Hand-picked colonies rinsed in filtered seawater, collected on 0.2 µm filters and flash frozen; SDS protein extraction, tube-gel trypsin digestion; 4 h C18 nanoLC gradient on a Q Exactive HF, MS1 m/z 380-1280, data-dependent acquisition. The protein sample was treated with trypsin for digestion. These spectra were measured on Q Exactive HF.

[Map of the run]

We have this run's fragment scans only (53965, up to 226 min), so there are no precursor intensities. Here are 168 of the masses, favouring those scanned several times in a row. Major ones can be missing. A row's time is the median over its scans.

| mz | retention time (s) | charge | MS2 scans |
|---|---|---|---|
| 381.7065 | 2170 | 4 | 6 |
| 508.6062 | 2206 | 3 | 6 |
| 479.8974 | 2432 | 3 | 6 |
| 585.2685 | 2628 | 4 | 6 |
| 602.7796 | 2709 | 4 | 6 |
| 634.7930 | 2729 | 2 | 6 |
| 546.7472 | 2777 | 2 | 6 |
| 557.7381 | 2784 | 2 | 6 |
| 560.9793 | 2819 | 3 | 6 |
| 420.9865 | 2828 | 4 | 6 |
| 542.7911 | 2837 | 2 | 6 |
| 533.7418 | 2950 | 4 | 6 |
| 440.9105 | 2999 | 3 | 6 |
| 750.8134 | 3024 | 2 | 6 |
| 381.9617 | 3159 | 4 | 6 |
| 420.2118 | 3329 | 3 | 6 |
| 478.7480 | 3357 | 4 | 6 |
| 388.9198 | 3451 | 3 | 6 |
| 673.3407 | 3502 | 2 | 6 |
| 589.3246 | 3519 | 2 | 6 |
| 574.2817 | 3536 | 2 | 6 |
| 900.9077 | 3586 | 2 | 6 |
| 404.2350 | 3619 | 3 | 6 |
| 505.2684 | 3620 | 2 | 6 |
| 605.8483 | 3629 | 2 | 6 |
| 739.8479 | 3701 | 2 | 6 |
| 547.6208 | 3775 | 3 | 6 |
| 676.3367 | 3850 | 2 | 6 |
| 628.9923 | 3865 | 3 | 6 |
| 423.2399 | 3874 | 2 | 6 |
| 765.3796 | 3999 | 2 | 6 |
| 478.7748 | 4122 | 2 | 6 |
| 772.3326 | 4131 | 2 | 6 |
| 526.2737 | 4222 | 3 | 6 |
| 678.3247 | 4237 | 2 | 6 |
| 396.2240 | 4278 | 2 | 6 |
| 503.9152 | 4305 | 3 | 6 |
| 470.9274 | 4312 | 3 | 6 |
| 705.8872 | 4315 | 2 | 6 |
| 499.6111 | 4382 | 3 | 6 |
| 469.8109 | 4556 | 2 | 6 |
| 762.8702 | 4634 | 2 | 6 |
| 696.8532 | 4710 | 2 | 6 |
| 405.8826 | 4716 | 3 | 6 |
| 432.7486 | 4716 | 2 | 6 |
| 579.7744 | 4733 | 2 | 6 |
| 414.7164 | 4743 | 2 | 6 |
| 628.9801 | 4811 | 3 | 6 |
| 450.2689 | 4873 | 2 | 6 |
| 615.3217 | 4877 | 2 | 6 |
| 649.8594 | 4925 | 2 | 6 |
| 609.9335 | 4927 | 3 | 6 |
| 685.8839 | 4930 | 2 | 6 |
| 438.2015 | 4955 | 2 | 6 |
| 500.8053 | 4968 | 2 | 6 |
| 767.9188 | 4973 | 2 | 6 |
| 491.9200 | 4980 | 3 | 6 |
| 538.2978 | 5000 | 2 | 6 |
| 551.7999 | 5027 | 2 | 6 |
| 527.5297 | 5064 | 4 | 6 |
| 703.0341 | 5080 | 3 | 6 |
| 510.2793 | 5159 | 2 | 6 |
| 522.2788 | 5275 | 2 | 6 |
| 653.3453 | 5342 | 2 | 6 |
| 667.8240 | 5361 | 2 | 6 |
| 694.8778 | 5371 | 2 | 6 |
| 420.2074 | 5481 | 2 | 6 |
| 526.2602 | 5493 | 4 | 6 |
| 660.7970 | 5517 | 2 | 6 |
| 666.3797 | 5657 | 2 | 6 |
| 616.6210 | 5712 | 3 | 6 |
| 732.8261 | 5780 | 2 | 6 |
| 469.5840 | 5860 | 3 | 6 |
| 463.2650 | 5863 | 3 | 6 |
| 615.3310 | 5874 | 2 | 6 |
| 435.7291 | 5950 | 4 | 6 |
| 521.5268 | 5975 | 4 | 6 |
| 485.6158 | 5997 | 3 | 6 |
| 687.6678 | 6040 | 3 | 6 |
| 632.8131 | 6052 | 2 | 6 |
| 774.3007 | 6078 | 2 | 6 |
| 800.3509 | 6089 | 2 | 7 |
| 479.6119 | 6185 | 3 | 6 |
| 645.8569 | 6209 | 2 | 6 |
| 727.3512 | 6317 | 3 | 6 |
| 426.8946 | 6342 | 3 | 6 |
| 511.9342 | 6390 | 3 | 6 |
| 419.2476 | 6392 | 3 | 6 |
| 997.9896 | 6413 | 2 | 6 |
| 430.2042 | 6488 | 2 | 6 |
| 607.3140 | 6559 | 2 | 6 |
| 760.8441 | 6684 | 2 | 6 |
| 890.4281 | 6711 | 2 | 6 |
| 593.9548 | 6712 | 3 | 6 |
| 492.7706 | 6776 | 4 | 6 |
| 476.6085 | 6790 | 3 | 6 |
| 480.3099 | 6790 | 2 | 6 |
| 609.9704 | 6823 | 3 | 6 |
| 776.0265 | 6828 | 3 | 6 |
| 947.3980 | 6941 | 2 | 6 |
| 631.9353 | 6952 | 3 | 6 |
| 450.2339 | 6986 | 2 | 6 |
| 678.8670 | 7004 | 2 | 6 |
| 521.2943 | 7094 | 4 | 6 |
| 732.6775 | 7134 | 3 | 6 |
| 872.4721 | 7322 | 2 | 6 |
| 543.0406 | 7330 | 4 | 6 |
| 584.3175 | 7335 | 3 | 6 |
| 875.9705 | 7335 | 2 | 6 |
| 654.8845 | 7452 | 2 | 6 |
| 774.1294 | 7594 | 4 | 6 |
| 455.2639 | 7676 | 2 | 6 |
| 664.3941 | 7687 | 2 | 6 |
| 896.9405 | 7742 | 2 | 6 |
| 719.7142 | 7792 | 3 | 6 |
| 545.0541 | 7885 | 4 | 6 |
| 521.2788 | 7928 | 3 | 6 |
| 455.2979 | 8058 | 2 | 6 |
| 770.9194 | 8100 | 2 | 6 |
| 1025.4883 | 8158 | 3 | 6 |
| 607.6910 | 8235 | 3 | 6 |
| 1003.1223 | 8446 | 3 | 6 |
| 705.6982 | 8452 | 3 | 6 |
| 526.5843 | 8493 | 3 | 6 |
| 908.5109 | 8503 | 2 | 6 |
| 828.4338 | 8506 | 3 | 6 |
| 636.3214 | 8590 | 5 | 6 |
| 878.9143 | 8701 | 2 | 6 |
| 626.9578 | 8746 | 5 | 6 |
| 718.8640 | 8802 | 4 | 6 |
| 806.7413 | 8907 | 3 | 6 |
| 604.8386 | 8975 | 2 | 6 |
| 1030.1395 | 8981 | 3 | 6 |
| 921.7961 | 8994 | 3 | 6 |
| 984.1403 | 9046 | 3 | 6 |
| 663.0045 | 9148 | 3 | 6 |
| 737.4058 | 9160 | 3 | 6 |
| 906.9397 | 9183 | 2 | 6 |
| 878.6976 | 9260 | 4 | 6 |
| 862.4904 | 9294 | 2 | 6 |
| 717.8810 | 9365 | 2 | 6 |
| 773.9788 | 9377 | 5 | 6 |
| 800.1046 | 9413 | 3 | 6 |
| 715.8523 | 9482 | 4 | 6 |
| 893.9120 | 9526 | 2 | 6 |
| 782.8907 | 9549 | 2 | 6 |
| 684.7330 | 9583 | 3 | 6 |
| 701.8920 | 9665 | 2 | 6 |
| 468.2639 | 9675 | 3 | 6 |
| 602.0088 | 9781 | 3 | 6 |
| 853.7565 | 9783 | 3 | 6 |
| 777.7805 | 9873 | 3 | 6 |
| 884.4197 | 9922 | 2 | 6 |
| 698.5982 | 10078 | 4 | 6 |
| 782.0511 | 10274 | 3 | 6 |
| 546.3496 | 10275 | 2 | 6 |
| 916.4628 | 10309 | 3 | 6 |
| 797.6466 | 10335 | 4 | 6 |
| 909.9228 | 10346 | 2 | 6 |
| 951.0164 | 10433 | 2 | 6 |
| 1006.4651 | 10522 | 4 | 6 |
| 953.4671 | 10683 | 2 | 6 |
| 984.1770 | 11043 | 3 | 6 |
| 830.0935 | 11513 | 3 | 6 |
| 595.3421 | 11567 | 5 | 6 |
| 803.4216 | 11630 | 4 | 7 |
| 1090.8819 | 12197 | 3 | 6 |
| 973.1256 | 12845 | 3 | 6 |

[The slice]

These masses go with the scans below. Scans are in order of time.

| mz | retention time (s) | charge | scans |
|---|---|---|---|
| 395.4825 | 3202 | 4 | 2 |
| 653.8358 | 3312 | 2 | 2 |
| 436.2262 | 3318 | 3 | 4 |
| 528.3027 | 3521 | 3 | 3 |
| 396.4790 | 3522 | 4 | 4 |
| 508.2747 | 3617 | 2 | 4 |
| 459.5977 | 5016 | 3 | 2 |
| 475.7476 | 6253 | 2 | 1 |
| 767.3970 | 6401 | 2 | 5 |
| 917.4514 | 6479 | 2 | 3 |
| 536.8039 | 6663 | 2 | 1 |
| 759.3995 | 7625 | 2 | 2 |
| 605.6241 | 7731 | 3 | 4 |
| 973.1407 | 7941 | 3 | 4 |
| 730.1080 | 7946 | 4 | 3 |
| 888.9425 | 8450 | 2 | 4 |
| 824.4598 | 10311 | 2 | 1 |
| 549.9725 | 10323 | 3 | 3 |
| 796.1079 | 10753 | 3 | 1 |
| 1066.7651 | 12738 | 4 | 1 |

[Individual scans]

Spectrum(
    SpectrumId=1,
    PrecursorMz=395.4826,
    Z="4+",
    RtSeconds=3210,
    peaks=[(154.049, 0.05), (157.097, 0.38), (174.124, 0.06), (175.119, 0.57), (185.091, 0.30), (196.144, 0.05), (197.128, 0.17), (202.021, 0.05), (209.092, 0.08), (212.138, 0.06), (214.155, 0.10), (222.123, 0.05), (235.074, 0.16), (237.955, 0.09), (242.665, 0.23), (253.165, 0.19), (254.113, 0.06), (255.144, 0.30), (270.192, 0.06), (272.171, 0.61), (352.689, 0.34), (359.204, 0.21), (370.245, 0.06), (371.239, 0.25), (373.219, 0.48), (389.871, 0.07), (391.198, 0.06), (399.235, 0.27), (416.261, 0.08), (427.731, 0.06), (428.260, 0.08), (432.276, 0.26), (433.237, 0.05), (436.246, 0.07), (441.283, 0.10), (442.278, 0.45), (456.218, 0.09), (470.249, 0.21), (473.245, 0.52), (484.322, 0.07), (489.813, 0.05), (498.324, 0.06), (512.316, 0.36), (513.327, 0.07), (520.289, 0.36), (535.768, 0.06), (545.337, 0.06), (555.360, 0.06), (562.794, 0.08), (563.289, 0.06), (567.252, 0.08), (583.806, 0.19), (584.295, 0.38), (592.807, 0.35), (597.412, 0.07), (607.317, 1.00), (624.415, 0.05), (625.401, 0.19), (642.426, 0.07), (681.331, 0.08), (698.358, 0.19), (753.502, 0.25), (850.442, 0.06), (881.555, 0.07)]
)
What each peak is:
175.119: y1 +R
272.171: y2 +P
359.204: y3 +S
473.245: y4 +N
698.358: y6 +PQ
270.192: b2 +LR
399.235: b3 +E
512.316: b4 +I
625.401: b5 +L
753.502: b6 +K
881.555: b7 +Q
441.283: b7 2+
489.813: b8 2+ +P
255.144: y2-NH3
456.218: y4-NH3
681.331: y6-NH3
253.165: b2-NH3
432.276: b7-H2O 2+
371.239: a3
484.322: a4
370.245: int(LKQ)
Sequence: LREILKQPQNSPR
Confidence in the match: very high, 99%
Competing matches: -

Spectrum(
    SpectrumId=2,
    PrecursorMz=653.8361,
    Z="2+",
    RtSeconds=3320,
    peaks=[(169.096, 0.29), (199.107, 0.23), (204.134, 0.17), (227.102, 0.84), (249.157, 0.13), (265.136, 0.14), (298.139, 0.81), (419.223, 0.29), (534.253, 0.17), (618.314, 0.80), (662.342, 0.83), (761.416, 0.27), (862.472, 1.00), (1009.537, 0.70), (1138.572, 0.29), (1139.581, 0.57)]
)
What each peak is:
204.134: y2 +GK
419.223: y4 +TN
534.253: y5 +D
662.342: y6 +K
761.416: y7 +V
862.472: y8 +T
1009.537: y9 +F
1138.572: y10 +E
618.314: y11 2+ +P
169.096: b2 +AP
298.139: b3 +E
199.107: int(PE-CO)
227.102: int(PE)
Sequence: APEFTVKDTNGK
Confidence in the match: very high, 99%
Competing matches: -

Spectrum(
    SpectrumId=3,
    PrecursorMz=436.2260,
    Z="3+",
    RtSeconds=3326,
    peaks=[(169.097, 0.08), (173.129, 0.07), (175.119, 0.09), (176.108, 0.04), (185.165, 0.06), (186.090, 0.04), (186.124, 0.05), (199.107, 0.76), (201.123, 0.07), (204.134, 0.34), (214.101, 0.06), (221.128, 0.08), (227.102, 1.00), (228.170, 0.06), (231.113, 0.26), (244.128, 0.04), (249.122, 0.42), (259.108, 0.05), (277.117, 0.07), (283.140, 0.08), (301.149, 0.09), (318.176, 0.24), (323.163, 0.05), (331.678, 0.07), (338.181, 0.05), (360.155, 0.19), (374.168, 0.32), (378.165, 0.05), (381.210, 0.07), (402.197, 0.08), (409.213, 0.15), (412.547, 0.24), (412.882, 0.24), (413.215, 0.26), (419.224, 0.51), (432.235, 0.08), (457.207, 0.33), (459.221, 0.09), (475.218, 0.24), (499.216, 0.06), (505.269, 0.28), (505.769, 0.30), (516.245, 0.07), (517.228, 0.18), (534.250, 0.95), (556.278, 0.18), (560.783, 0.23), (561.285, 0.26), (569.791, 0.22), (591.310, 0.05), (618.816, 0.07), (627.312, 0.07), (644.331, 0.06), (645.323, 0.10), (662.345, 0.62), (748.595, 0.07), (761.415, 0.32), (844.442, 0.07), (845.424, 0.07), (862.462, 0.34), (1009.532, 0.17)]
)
The same neutral mass as scan 2, in a different charge state and at about the same time. Recurring here: scan 2's b2, y2, y4, y5, y6, y7, y8 and y9.
What each peak is:
204.134: y2 +GK
318.176: y3 +N
419.224: y4 +T
534.250: y5 +D
662.345: y6 +K
331.678: y6 2+
761.415: y7 +V
381.210: y7 2+
862.462: y8 +T
1009.532: y9 +F
505.269: y9 2+
569.791: y10 2+ +E
412.547: y11 3+ +P
169.097: b2 +AP
645.323: b6
186.124: y2-H2O
301.149: y3-NH3
402.197: y4-NH3
516.245: y5-H2O
517.228: y5-NH3
644.331: y6-H2O
323.163: y6-NH3 2+
560.783: y10-H2O 2+
627.312: b6-H2O
173.129: int(TV-CO)
199.107: int(PE-CO)
201.123: int(TV)
221.128: int(FT-CO)
227.102: int(PE)
228.170: int(VK)
231.113: int(FT-H2O)
244.128: int(KD)
249.122: int(FT)
259.108: int(EF-H2O)
277.117: int(EF)
360.155: int(EFT-H2O)
374.168: int(PEF)
378.165: int(EFT)
459.221: int(KDTN)
475.218: int(PEFT)
412.882: y11 3+ isotope
413.215: y11 3+ 2nd isotope
505.769: y9 2+ isotope
561.285: y10-H2O 2+ isotope
Sequence: APEFTVKDTNGK
Confidence in the match: very high, 99%
Competing matches: -

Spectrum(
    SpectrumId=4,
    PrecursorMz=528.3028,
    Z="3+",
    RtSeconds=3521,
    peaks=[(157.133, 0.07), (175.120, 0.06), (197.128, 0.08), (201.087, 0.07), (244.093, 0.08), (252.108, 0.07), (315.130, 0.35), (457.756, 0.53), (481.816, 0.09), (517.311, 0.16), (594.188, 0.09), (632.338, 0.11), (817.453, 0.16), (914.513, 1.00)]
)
What each peak is:
175.120: y1 +R
517.311: y4 +TQL
632.338: y5 +D
817.453: y7 +GK
914.513: y8 +P
457.756: y8 2+
244.093: int(QD)
315.130: int(QDA)
Sequence: LKQDAIPGKDTQLR
Confidence in the match: high, 90%
Competing matches: -

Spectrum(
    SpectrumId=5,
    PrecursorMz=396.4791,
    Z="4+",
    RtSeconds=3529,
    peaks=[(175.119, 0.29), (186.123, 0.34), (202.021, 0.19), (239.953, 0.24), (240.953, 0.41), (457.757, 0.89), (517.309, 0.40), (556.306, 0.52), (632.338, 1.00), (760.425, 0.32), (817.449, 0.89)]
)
Same neutral mass as scan 4, at another charge and at about the same time. Shared peaks include that scan's y1, y4, y5, y7 and y8 2+.
What each peak is:
175.119: y1 +R
517.309: y4 +TQL
632.338: y5 +D
760.425: y6 +K
817.449: y7 +G
457.757: y8 2+ +P
556.306: b5
186.123: int(GK)
Sequence: LKQDAIPGKDTQLR
Confidence in the match: very high, 99%
Competing matches: -

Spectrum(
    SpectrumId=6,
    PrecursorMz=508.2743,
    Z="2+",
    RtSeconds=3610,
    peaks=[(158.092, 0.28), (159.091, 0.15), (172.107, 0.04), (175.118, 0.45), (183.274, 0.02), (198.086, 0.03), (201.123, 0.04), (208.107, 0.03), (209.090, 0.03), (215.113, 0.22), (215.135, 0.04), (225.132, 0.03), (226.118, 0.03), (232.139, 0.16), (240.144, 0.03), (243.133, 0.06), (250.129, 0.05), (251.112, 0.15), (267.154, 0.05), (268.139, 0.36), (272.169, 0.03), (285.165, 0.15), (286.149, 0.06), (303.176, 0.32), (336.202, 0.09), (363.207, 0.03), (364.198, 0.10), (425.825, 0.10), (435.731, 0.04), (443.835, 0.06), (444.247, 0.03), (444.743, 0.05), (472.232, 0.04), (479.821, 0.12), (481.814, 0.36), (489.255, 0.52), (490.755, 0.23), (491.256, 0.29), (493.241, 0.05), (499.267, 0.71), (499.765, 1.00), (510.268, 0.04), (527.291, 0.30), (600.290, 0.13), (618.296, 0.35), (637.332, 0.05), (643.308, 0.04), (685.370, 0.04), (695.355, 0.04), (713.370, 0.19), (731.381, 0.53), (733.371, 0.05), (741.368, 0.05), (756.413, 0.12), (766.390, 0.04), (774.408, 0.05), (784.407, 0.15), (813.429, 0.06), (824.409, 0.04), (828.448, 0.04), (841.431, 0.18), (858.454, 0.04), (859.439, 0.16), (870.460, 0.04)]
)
What each peak is:
175.118: y1 +R
232.139: y2 +G
303.176: y3 +A
489.255: y4 +W
618.296: y5 +E
731.381: y6 +I
444.247: y7 2+ +R
285.165: b2 +QR
527.291: b4 +IE
713.370: b5 +W
784.407: b6 +A
841.431: b7 +G
158.092: y1-NH3
215.113: y2-NH3
286.149: y3-NH3
472.232: y4-NH3
600.290: y5-H2O
870.460: y7-NH3
435.731: y7-NH3 2+
267.154: b2-H2O
268.139: b2-NH3
510.268: b4-NH3
695.355: b5-H2O
766.390: b6-H2O
824.409: b7-NH3
685.370: a5
756.413: a6
813.429: a7
499.267: precursor-H2O 2+
499.765: precursor-NH3 2+
243.133: int(IE)
159.091: immonium W
Sequence: QRIEWAGR
Confidence in the match: very high, 99%
Competing matches: -

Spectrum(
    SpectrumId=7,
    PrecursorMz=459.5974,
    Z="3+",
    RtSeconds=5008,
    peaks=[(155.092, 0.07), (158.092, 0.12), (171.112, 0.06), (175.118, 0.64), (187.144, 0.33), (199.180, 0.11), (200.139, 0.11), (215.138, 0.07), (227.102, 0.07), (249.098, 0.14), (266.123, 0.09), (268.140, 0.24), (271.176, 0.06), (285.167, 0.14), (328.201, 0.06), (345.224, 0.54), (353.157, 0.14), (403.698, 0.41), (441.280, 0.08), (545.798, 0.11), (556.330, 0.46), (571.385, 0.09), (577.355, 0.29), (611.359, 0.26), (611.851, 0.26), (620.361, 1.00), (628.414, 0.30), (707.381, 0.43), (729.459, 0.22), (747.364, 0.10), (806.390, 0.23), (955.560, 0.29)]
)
What each peak is:
175.118: y1 +R
345.224: y3 +GL
571.385: y5 +LL
628.414: y6 +G
729.459: y7 +T
955.560: y9 +PE
556.330: y10 2+ +R
620.361: y11 2+ +Q
266.123: b2 +HQ
806.390: b7
403.698: b7 2+
158.092: y1-NH3
271.176: y2-NH3
328.201: y3-NH3
441.280: y4-NH3
611.359: y11-H2O 2+
611.851: y11-NH3 2+
249.098: b2-NH3
171.112: int(GL)
227.102: int(PE)
285.167: int(QR)
Sequence: HQRPETGLLGLR
Confidence in the match: very high, 99%
Competing matches: -

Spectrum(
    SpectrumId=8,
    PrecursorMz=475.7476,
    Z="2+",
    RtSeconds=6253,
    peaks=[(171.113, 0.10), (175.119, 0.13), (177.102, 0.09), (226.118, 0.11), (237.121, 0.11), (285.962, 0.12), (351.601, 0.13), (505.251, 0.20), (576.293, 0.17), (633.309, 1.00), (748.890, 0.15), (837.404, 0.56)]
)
What each peak is:
175.119: y1 +R
505.251: y4 +GLC[Carbamidomethyl]
576.293: y5 +A
633.309: y6 +G
837.404: y8 +GF
171.113: b2 +LG
Sequence: LGFGAGLC[Carbamidomethyl]R
Confidence in the match: very high, 99%
Competing matches: -

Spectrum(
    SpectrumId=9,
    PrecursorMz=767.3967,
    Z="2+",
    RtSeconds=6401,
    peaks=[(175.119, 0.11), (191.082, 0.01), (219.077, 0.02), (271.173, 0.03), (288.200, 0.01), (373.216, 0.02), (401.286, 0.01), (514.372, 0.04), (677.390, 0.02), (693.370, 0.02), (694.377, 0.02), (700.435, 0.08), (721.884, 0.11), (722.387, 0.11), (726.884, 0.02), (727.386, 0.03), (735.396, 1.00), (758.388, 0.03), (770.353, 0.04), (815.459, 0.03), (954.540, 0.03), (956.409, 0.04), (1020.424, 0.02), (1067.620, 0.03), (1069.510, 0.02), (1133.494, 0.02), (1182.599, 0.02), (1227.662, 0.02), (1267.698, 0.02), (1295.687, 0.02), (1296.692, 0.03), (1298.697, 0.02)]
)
What each peak is:
175.119: y1 +R
288.200: y2 +L
401.286: y3 +I
514.372: y4 +I
700.435: y6 +GE
815.459: y7 +D
219.077: b2 +M[Oxidation]A
1020.424: b9
1133.494: b10 +I
271.173: y2-NH3
954.540: y8-NH3
1067.620: y9-NH3
1227.662: y10-NH3
1298.697: y11-NH3
770.353: b7-CH4SO
1069.510: b10-CH4SO
191.082: a2
735.396: precursor-CH4SO 2+
758.388: precursor-H2O 2+
Sequence: M[Oxidation]AAC[Carbamidomethyl]LRDGEIILR
Confidence in the match: very high, 99%
Competing matches: -

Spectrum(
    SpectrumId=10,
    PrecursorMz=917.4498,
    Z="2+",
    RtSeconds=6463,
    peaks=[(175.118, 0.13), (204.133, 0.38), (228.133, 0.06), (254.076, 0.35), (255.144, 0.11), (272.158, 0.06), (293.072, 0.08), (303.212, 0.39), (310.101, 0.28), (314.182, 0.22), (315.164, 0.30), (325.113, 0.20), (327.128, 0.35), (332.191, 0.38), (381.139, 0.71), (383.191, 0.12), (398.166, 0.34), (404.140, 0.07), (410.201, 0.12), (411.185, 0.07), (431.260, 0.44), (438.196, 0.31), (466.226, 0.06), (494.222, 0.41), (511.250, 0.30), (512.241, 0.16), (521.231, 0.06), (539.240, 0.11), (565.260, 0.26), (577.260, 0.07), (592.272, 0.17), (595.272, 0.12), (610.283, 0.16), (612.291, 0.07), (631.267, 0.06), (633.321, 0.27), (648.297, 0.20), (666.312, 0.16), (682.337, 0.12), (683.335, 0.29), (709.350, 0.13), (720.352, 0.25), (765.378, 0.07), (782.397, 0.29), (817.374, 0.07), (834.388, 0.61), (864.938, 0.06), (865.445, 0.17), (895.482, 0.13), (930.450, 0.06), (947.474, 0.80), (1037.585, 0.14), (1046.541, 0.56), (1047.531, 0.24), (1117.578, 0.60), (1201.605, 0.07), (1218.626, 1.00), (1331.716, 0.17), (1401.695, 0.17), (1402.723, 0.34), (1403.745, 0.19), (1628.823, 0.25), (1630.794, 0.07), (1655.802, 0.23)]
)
What each peak is:
204.133: y2 +GK
332.191: y3 +Q
431.260: y4 +V
633.321: y6 +SD
720.352: y7 +S
834.388: y8 +N
947.474: y9 +I
1046.541: y10 +V
1117.578: y11 +A
1218.626: y12 +T
1331.716: y13 +I
314.182: y3-H2O
315.164: y3-NH3
817.374: y8-NH3
930.450: y9-NH3
1628.823: y16-NH3
228.133: int(IN)
272.158: int(TAV)
404.140: int(NSSD)
Sequence: [Carbamidomethyl]-MQDAITAVINSSDVQGK
Confidence in the match: moderate, 65%
Competing matches: M[Carbamidomethyl]QDAITAVINSSDVQGK (very low, 5%); something unlisted (very low, 30%)
The fragments leave the site open.

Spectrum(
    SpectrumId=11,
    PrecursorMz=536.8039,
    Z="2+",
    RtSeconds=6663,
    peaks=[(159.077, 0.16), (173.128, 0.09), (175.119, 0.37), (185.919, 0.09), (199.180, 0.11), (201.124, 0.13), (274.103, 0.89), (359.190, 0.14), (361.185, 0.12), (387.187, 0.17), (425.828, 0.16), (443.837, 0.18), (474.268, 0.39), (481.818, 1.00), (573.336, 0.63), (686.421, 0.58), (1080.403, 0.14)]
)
What each peak is:
175.119: y1 +R
361.185: y3 +GE
474.268: y4 +L
573.336: y5 +V
686.421: y6 +I
159.077: b2 +TG
274.103: b3 +D
387.187: b4 +I
359.190: a4
Sequence: TGDIIVLGER
Confidence in the match: very high, 99%
Competing matches: -

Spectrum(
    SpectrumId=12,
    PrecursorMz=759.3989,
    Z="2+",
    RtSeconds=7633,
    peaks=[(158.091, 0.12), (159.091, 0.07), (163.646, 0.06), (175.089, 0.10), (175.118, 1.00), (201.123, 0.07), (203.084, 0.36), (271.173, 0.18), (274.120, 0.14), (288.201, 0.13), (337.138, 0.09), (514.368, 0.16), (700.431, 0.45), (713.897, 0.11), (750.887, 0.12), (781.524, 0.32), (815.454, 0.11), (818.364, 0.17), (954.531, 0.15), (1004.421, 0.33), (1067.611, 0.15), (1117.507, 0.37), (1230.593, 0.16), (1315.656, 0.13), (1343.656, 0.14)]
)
Compared with scan 9, this peptide measures about 16.00 Da lighter. Shared peaks include that scan's y1, y2, y4, y6 and y7. Moved by the same mass: scan 9's b2 to 203.084, b9 to 1004.421, b10 to 1117.507.
What each peak is:
175.118: y1 +R
288.201: y2 +L
514.368: y4 +II
700.431: y6 +GE
815.454: y7 +D
203.084: b2 +MA
274.120: b3 +A
818.364: b7
1004.421: b9 +GE
1117.507: b10 +I
1230.593: b11 +I
1343.656: b12 +L
158.091: y1-NH3
271.173: y2-NH3
954.531: y8-NH3
1067.611: y9-NH3
175.089: a2
750.887: precursor-NH3 2+
Sequence: MAAC[Carbamidomethyl]LRDGEIILR
Confidence in the match: very high, 99%
Competing matches: -

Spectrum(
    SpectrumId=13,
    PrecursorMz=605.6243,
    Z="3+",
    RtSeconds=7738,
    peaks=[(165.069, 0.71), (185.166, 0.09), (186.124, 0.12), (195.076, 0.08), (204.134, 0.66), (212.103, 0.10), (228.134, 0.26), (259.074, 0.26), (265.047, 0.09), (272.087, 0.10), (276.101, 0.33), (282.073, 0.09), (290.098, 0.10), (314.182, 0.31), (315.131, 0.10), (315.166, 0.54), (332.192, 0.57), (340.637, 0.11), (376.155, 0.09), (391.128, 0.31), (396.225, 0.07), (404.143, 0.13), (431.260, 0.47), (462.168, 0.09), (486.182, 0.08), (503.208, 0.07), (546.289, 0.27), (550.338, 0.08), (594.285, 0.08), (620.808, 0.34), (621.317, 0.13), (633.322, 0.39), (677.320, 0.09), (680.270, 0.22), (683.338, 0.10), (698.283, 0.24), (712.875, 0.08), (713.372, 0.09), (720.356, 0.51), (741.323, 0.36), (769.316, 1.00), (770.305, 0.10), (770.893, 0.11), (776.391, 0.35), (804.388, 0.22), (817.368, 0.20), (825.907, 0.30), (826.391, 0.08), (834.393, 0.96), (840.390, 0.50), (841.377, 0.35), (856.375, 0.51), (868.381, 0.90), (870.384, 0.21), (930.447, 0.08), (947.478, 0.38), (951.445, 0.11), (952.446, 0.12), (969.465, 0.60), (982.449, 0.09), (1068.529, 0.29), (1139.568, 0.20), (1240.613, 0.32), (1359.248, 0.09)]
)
What each peak is: -
Sequence: no confident match

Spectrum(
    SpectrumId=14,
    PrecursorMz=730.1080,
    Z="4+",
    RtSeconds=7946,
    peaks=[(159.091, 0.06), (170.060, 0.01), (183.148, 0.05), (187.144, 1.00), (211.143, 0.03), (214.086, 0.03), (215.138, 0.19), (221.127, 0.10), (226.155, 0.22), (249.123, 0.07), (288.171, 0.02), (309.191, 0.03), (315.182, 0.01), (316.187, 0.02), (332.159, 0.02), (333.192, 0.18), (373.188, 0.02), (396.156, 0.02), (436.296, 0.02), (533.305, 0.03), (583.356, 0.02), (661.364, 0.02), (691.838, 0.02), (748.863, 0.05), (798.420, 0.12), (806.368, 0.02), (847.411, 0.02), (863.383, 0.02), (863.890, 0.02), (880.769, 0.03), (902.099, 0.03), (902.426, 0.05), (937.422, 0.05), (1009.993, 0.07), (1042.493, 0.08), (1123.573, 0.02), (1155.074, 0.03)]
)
What each peak is:
333.192: y2 +WK
533.305: y4 +SI
661.364: y5 +Q
798.420: y6 +H
691.838: y12 2+
748.863: y13 2+ +N
806.368: y14 2+ +D
863.383: y15 2+ +N
215.138: b2 +TI
316.187: b3 +T
315.182: y2-H2O
187.144: a2
183.148: int(PI-CO)
211.143: int(PI)
221.127: int(TF-CO)
226.155: int(PK)
249.123: int(TF)
373.188: int(M[Oxidation]PK)
396.156: int(TFM[Oxidation])
583.356: int(PKPIF)
159.091: immonium W
863.890: y15 2+ isotope
Sequence: TITFM[Oxidation]PKPIFNDNGSGM[Oxidation]HVHQSIWK
Confidence in the match: high, 90%
Competing matches: -

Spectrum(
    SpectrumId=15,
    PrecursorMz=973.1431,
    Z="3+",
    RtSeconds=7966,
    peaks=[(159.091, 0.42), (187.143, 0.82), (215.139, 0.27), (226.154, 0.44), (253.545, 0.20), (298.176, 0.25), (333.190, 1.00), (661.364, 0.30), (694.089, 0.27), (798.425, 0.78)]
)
Same neutral mass as scan 14, at another charge and at about the same time. Shared peaks include that scan's b2, y2, y5 and y6.
What each peak is:
333.190: y2 +WK
661.364: y5 +QSI
798.425: y6 +H
215.139: b2 +TI
298.176: b3-H2O
187.143: a2
226.154: int(PK)
159.091: immonium W
Sequence: TITFM[Oxidation]PKPIFNDNGSGM[Oxidation]HVHQSIWK
Confidence in the match: low, 60%
Competing matches: something unlisted (low, 40%)

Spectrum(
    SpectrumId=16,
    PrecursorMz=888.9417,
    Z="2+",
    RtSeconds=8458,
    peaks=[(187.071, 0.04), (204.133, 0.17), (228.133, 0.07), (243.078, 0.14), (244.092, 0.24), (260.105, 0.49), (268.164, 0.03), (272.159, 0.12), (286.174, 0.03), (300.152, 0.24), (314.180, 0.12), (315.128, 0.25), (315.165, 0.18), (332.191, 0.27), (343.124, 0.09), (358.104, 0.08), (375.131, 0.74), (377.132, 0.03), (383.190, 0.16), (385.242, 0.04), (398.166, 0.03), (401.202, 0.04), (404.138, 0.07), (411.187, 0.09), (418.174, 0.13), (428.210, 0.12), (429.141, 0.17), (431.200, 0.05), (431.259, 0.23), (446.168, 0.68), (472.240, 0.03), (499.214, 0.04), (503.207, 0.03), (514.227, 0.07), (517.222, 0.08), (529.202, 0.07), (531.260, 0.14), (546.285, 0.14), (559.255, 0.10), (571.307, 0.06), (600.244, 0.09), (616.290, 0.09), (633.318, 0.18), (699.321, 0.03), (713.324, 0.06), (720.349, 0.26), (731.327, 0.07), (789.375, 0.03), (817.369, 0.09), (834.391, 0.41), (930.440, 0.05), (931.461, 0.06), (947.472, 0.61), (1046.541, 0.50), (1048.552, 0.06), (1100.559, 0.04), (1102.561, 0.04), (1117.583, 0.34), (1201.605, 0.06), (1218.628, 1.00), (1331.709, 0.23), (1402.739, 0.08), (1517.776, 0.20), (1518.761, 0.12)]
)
What each peak is:
204.133: y2 +GK
332.191: y3 +Q
431.259: y4 +V
546.285: y5 +D
633.318: y6 +S
720.349: y7 +S
834.391: y8 +N
947.472: y9 +I
1046.541: y10 +V
1117.583: y11 +A
1218.628: y12 +T
1331.709: y13 +I
1402.739: y14 +A
1517.776: y15 +D
260.105: b2 +MQ
375.131: b3 +D
446.168: b4 +A
559.255: b5 +I
314.180: y3-H2O
315.165: y3-NH3
616.290: y6-NH3
817.369: y8-NH3
930.440: y9-NH3
1100.559: y11-NH3
1201.605: y12-NH3
243.078: b2-NH3
358.104: b3-NH3
429.141: b4-NH3
713.324: b7-H2O
418.174: a4
531.260: a5
187.071: int(DA)
228.133: int(IN)
244.092: int(QD)
268.164: int(AIT-H2O)
272.159: int(TAV)
286.174: int(AIT)
300.152: int(DAI)
315.128: int(QDA)
385.242: int(ITAV)
401.202: int(DAIT)
404.138: int(NSSD)
428.210: int(QDAI)
Sequence: MQDAITAVINSSDVQGK
Confidence in the match: very high, 99%
Competing matches: -

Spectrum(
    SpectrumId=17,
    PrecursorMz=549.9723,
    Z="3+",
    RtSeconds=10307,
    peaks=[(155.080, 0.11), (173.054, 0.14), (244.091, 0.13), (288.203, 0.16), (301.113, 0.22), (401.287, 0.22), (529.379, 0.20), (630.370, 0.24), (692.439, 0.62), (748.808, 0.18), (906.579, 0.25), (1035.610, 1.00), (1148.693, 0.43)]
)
What each peak is:
288.203: y2 +LR
401.287: y3 +I
529.379: y4 +K
692.439: y5 +Y
906.579: y7 +TI
1035.610: y8 +E
1148.693: y9 +I
630.370: y10-NH3 2+
173.054: int(GD)
244.091: int(DQ)
301.113: int(GDQ)
Sequence: AGAGDQIETIYKILR
Confidence in the match: very high, 99%
Competing matches: -

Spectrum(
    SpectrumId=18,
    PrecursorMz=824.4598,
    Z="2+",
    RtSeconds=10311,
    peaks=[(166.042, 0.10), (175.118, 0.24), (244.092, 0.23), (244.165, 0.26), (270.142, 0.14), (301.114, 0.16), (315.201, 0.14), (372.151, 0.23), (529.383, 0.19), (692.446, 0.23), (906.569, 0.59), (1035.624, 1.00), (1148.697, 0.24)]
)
Same neutral mass as scan 17, in a different charge state and at about the same time. Shared peaks include that scan's y4, y5, y7, y8 and y9.
What each peak is:
175.118: y1 +R
529.383: y4 +KIL
692.446: y5 +Y
906.569: y7 +TI
1035.624: y8 +E
1148.697: y9 +I
372.151: b5
244.092: int(DQ)
301.114: int(GDQ)
Sequence: AGAGDQIETIYKILR
Confidence in the match: very high, 99%
Competing matches: -

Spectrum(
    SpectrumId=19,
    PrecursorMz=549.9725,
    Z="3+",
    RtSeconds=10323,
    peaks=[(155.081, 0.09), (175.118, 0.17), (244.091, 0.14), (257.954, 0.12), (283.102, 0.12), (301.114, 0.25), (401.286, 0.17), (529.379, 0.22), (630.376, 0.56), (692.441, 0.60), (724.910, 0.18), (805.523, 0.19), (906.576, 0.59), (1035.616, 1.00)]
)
Same precursor as scan 17 and at about the same time. Recurring here: scan 17's y3, y4, y5, y7 and y8.
What each peak is:
175.118: y1 +R
401.286: y3 +IL
529.379: y4 +K
692.441: y5 +Y
805.523: y6 +I
906.576: y7 +T
1035.616: y8 +E
724.910: y12 2+
630.376: y10-NH3 2+
244.091: int(DQ)
301.114: int(GDQ)
Sequence: AGAGDQIETIYKILR
Confidence in the match: very high, 99%
Competing matches: -

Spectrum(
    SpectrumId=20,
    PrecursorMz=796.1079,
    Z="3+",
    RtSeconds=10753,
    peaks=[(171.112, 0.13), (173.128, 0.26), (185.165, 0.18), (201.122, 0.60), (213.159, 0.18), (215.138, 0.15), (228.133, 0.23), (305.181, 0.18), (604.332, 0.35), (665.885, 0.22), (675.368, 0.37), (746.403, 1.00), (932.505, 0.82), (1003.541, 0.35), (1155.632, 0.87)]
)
What each peak is:
305.181: y3 +SAK
604.332: y6 +GIE
675.368: y7 +A
746.403: y8 +A
932.505: y10 +SV
1003.541: y11 +A
201.122: b2 +VT
1155.632: b11
173.128: a2
171.112: int(VA)
185.165: int(VI-CO)
213.159: int(VI)
228.133: int(VQ)
Sequence: VTVIVRGDVSEVQASVAAGIESAK with an M+1 precursor
Confidence in the match: high, 90%
Competing matches: -

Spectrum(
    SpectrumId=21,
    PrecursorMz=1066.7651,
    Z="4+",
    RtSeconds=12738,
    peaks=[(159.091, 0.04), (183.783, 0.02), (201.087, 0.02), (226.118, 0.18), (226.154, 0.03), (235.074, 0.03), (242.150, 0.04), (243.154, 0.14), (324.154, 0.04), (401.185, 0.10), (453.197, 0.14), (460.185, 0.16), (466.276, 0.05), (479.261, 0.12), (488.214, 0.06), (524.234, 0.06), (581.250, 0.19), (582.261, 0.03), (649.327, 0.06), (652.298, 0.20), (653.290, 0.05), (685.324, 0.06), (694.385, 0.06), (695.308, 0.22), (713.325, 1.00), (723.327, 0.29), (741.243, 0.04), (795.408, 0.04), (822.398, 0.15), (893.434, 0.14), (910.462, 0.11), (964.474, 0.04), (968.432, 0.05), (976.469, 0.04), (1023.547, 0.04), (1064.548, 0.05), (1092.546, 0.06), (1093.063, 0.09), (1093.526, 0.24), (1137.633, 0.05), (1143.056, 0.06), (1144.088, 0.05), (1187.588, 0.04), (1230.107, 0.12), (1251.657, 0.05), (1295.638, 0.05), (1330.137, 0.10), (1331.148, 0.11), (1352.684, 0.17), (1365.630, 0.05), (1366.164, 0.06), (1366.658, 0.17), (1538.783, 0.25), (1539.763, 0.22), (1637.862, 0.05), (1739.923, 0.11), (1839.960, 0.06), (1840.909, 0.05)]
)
What each peak is:
466.276: y3 +RYK
694.385: y5 +LD
910.462: y7 +TD
1023.547: y8 +L
1251.657: y10 +DL
1538.783: y12 +WT
1637.862: y13 +V
1839.960: y15 +TT
1092.546: y18 2+ +GTW
1230.107: y21 2+ +SST
1330.137: y23 2+ +AE
235.074: b2 +M[Oxidation]S
460.185: b4 +PQ
713.325: b7 +PGV
893.434: y7-NH3
649.327: b7-CH4SO
695.308: b7-H2O
201.087: int(EA)
226.118: int(PQ)
242.150: int(AAV)
324.154: int(PPE)
453.197: int(PPEE)
479.261: int(PQPGV)
524.234: int(PPEEA)
159.091: immonium W
Sequence: M[Oxidation]SPQPGVPPEEAGAAVAAESSTGTWTTVWTDLLTDLDRYK
Confidence in the match: high, 90%
Competing matches: -

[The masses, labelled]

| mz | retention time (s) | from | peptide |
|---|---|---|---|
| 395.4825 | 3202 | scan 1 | LREILKQPQNSPR |
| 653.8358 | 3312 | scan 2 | APEFTVKDTNGK |
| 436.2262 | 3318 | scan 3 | APEFTVKDTNGK |
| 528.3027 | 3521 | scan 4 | LKQDAIPGKDTQLR |
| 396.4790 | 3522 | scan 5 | LKQDAIPGKDTQLR |
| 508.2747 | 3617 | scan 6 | QRIEWAGR |
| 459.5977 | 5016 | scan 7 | HQRPETGLLGLR |
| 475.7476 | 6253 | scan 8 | LGFGAGLC[Carbamidomethyl]R |
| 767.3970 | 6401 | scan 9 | M[Oxidation]AAC[Carbamidomethyl]LRDGEIILR |
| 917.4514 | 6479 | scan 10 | [Carbamidomethyl]-MQDAITAVINSSDVQGK (uncertain) |
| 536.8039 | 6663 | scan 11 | TGDIIVLGER |
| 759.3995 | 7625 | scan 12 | MAAC[Carbamidomethyl]LRDGEIILR |
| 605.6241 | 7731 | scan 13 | not assigned |
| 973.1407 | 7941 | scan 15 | TITFM[Oxidation]PKPIFNDNGSGM[Oxidation]HVHQSIWK (uncertain) |
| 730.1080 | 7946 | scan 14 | TITFM[Oxidation]PKPIFNDNGSGM[Oxidation]HVHQSIWK |
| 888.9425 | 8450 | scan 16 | MQDAITAVINSSDVQGK |
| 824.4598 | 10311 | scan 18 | AGAGDQIETIYKILR |
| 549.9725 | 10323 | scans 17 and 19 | AGAGDQIETIYKILR |
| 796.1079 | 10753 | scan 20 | VTVIVRGDVSEVQASVAAGIESAK with an M+1 precursor |
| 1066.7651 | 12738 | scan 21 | M[Oxidation]SPQPGVPPEEAGAAVAAESSTGTWTTVWTDLLTDLDRYK |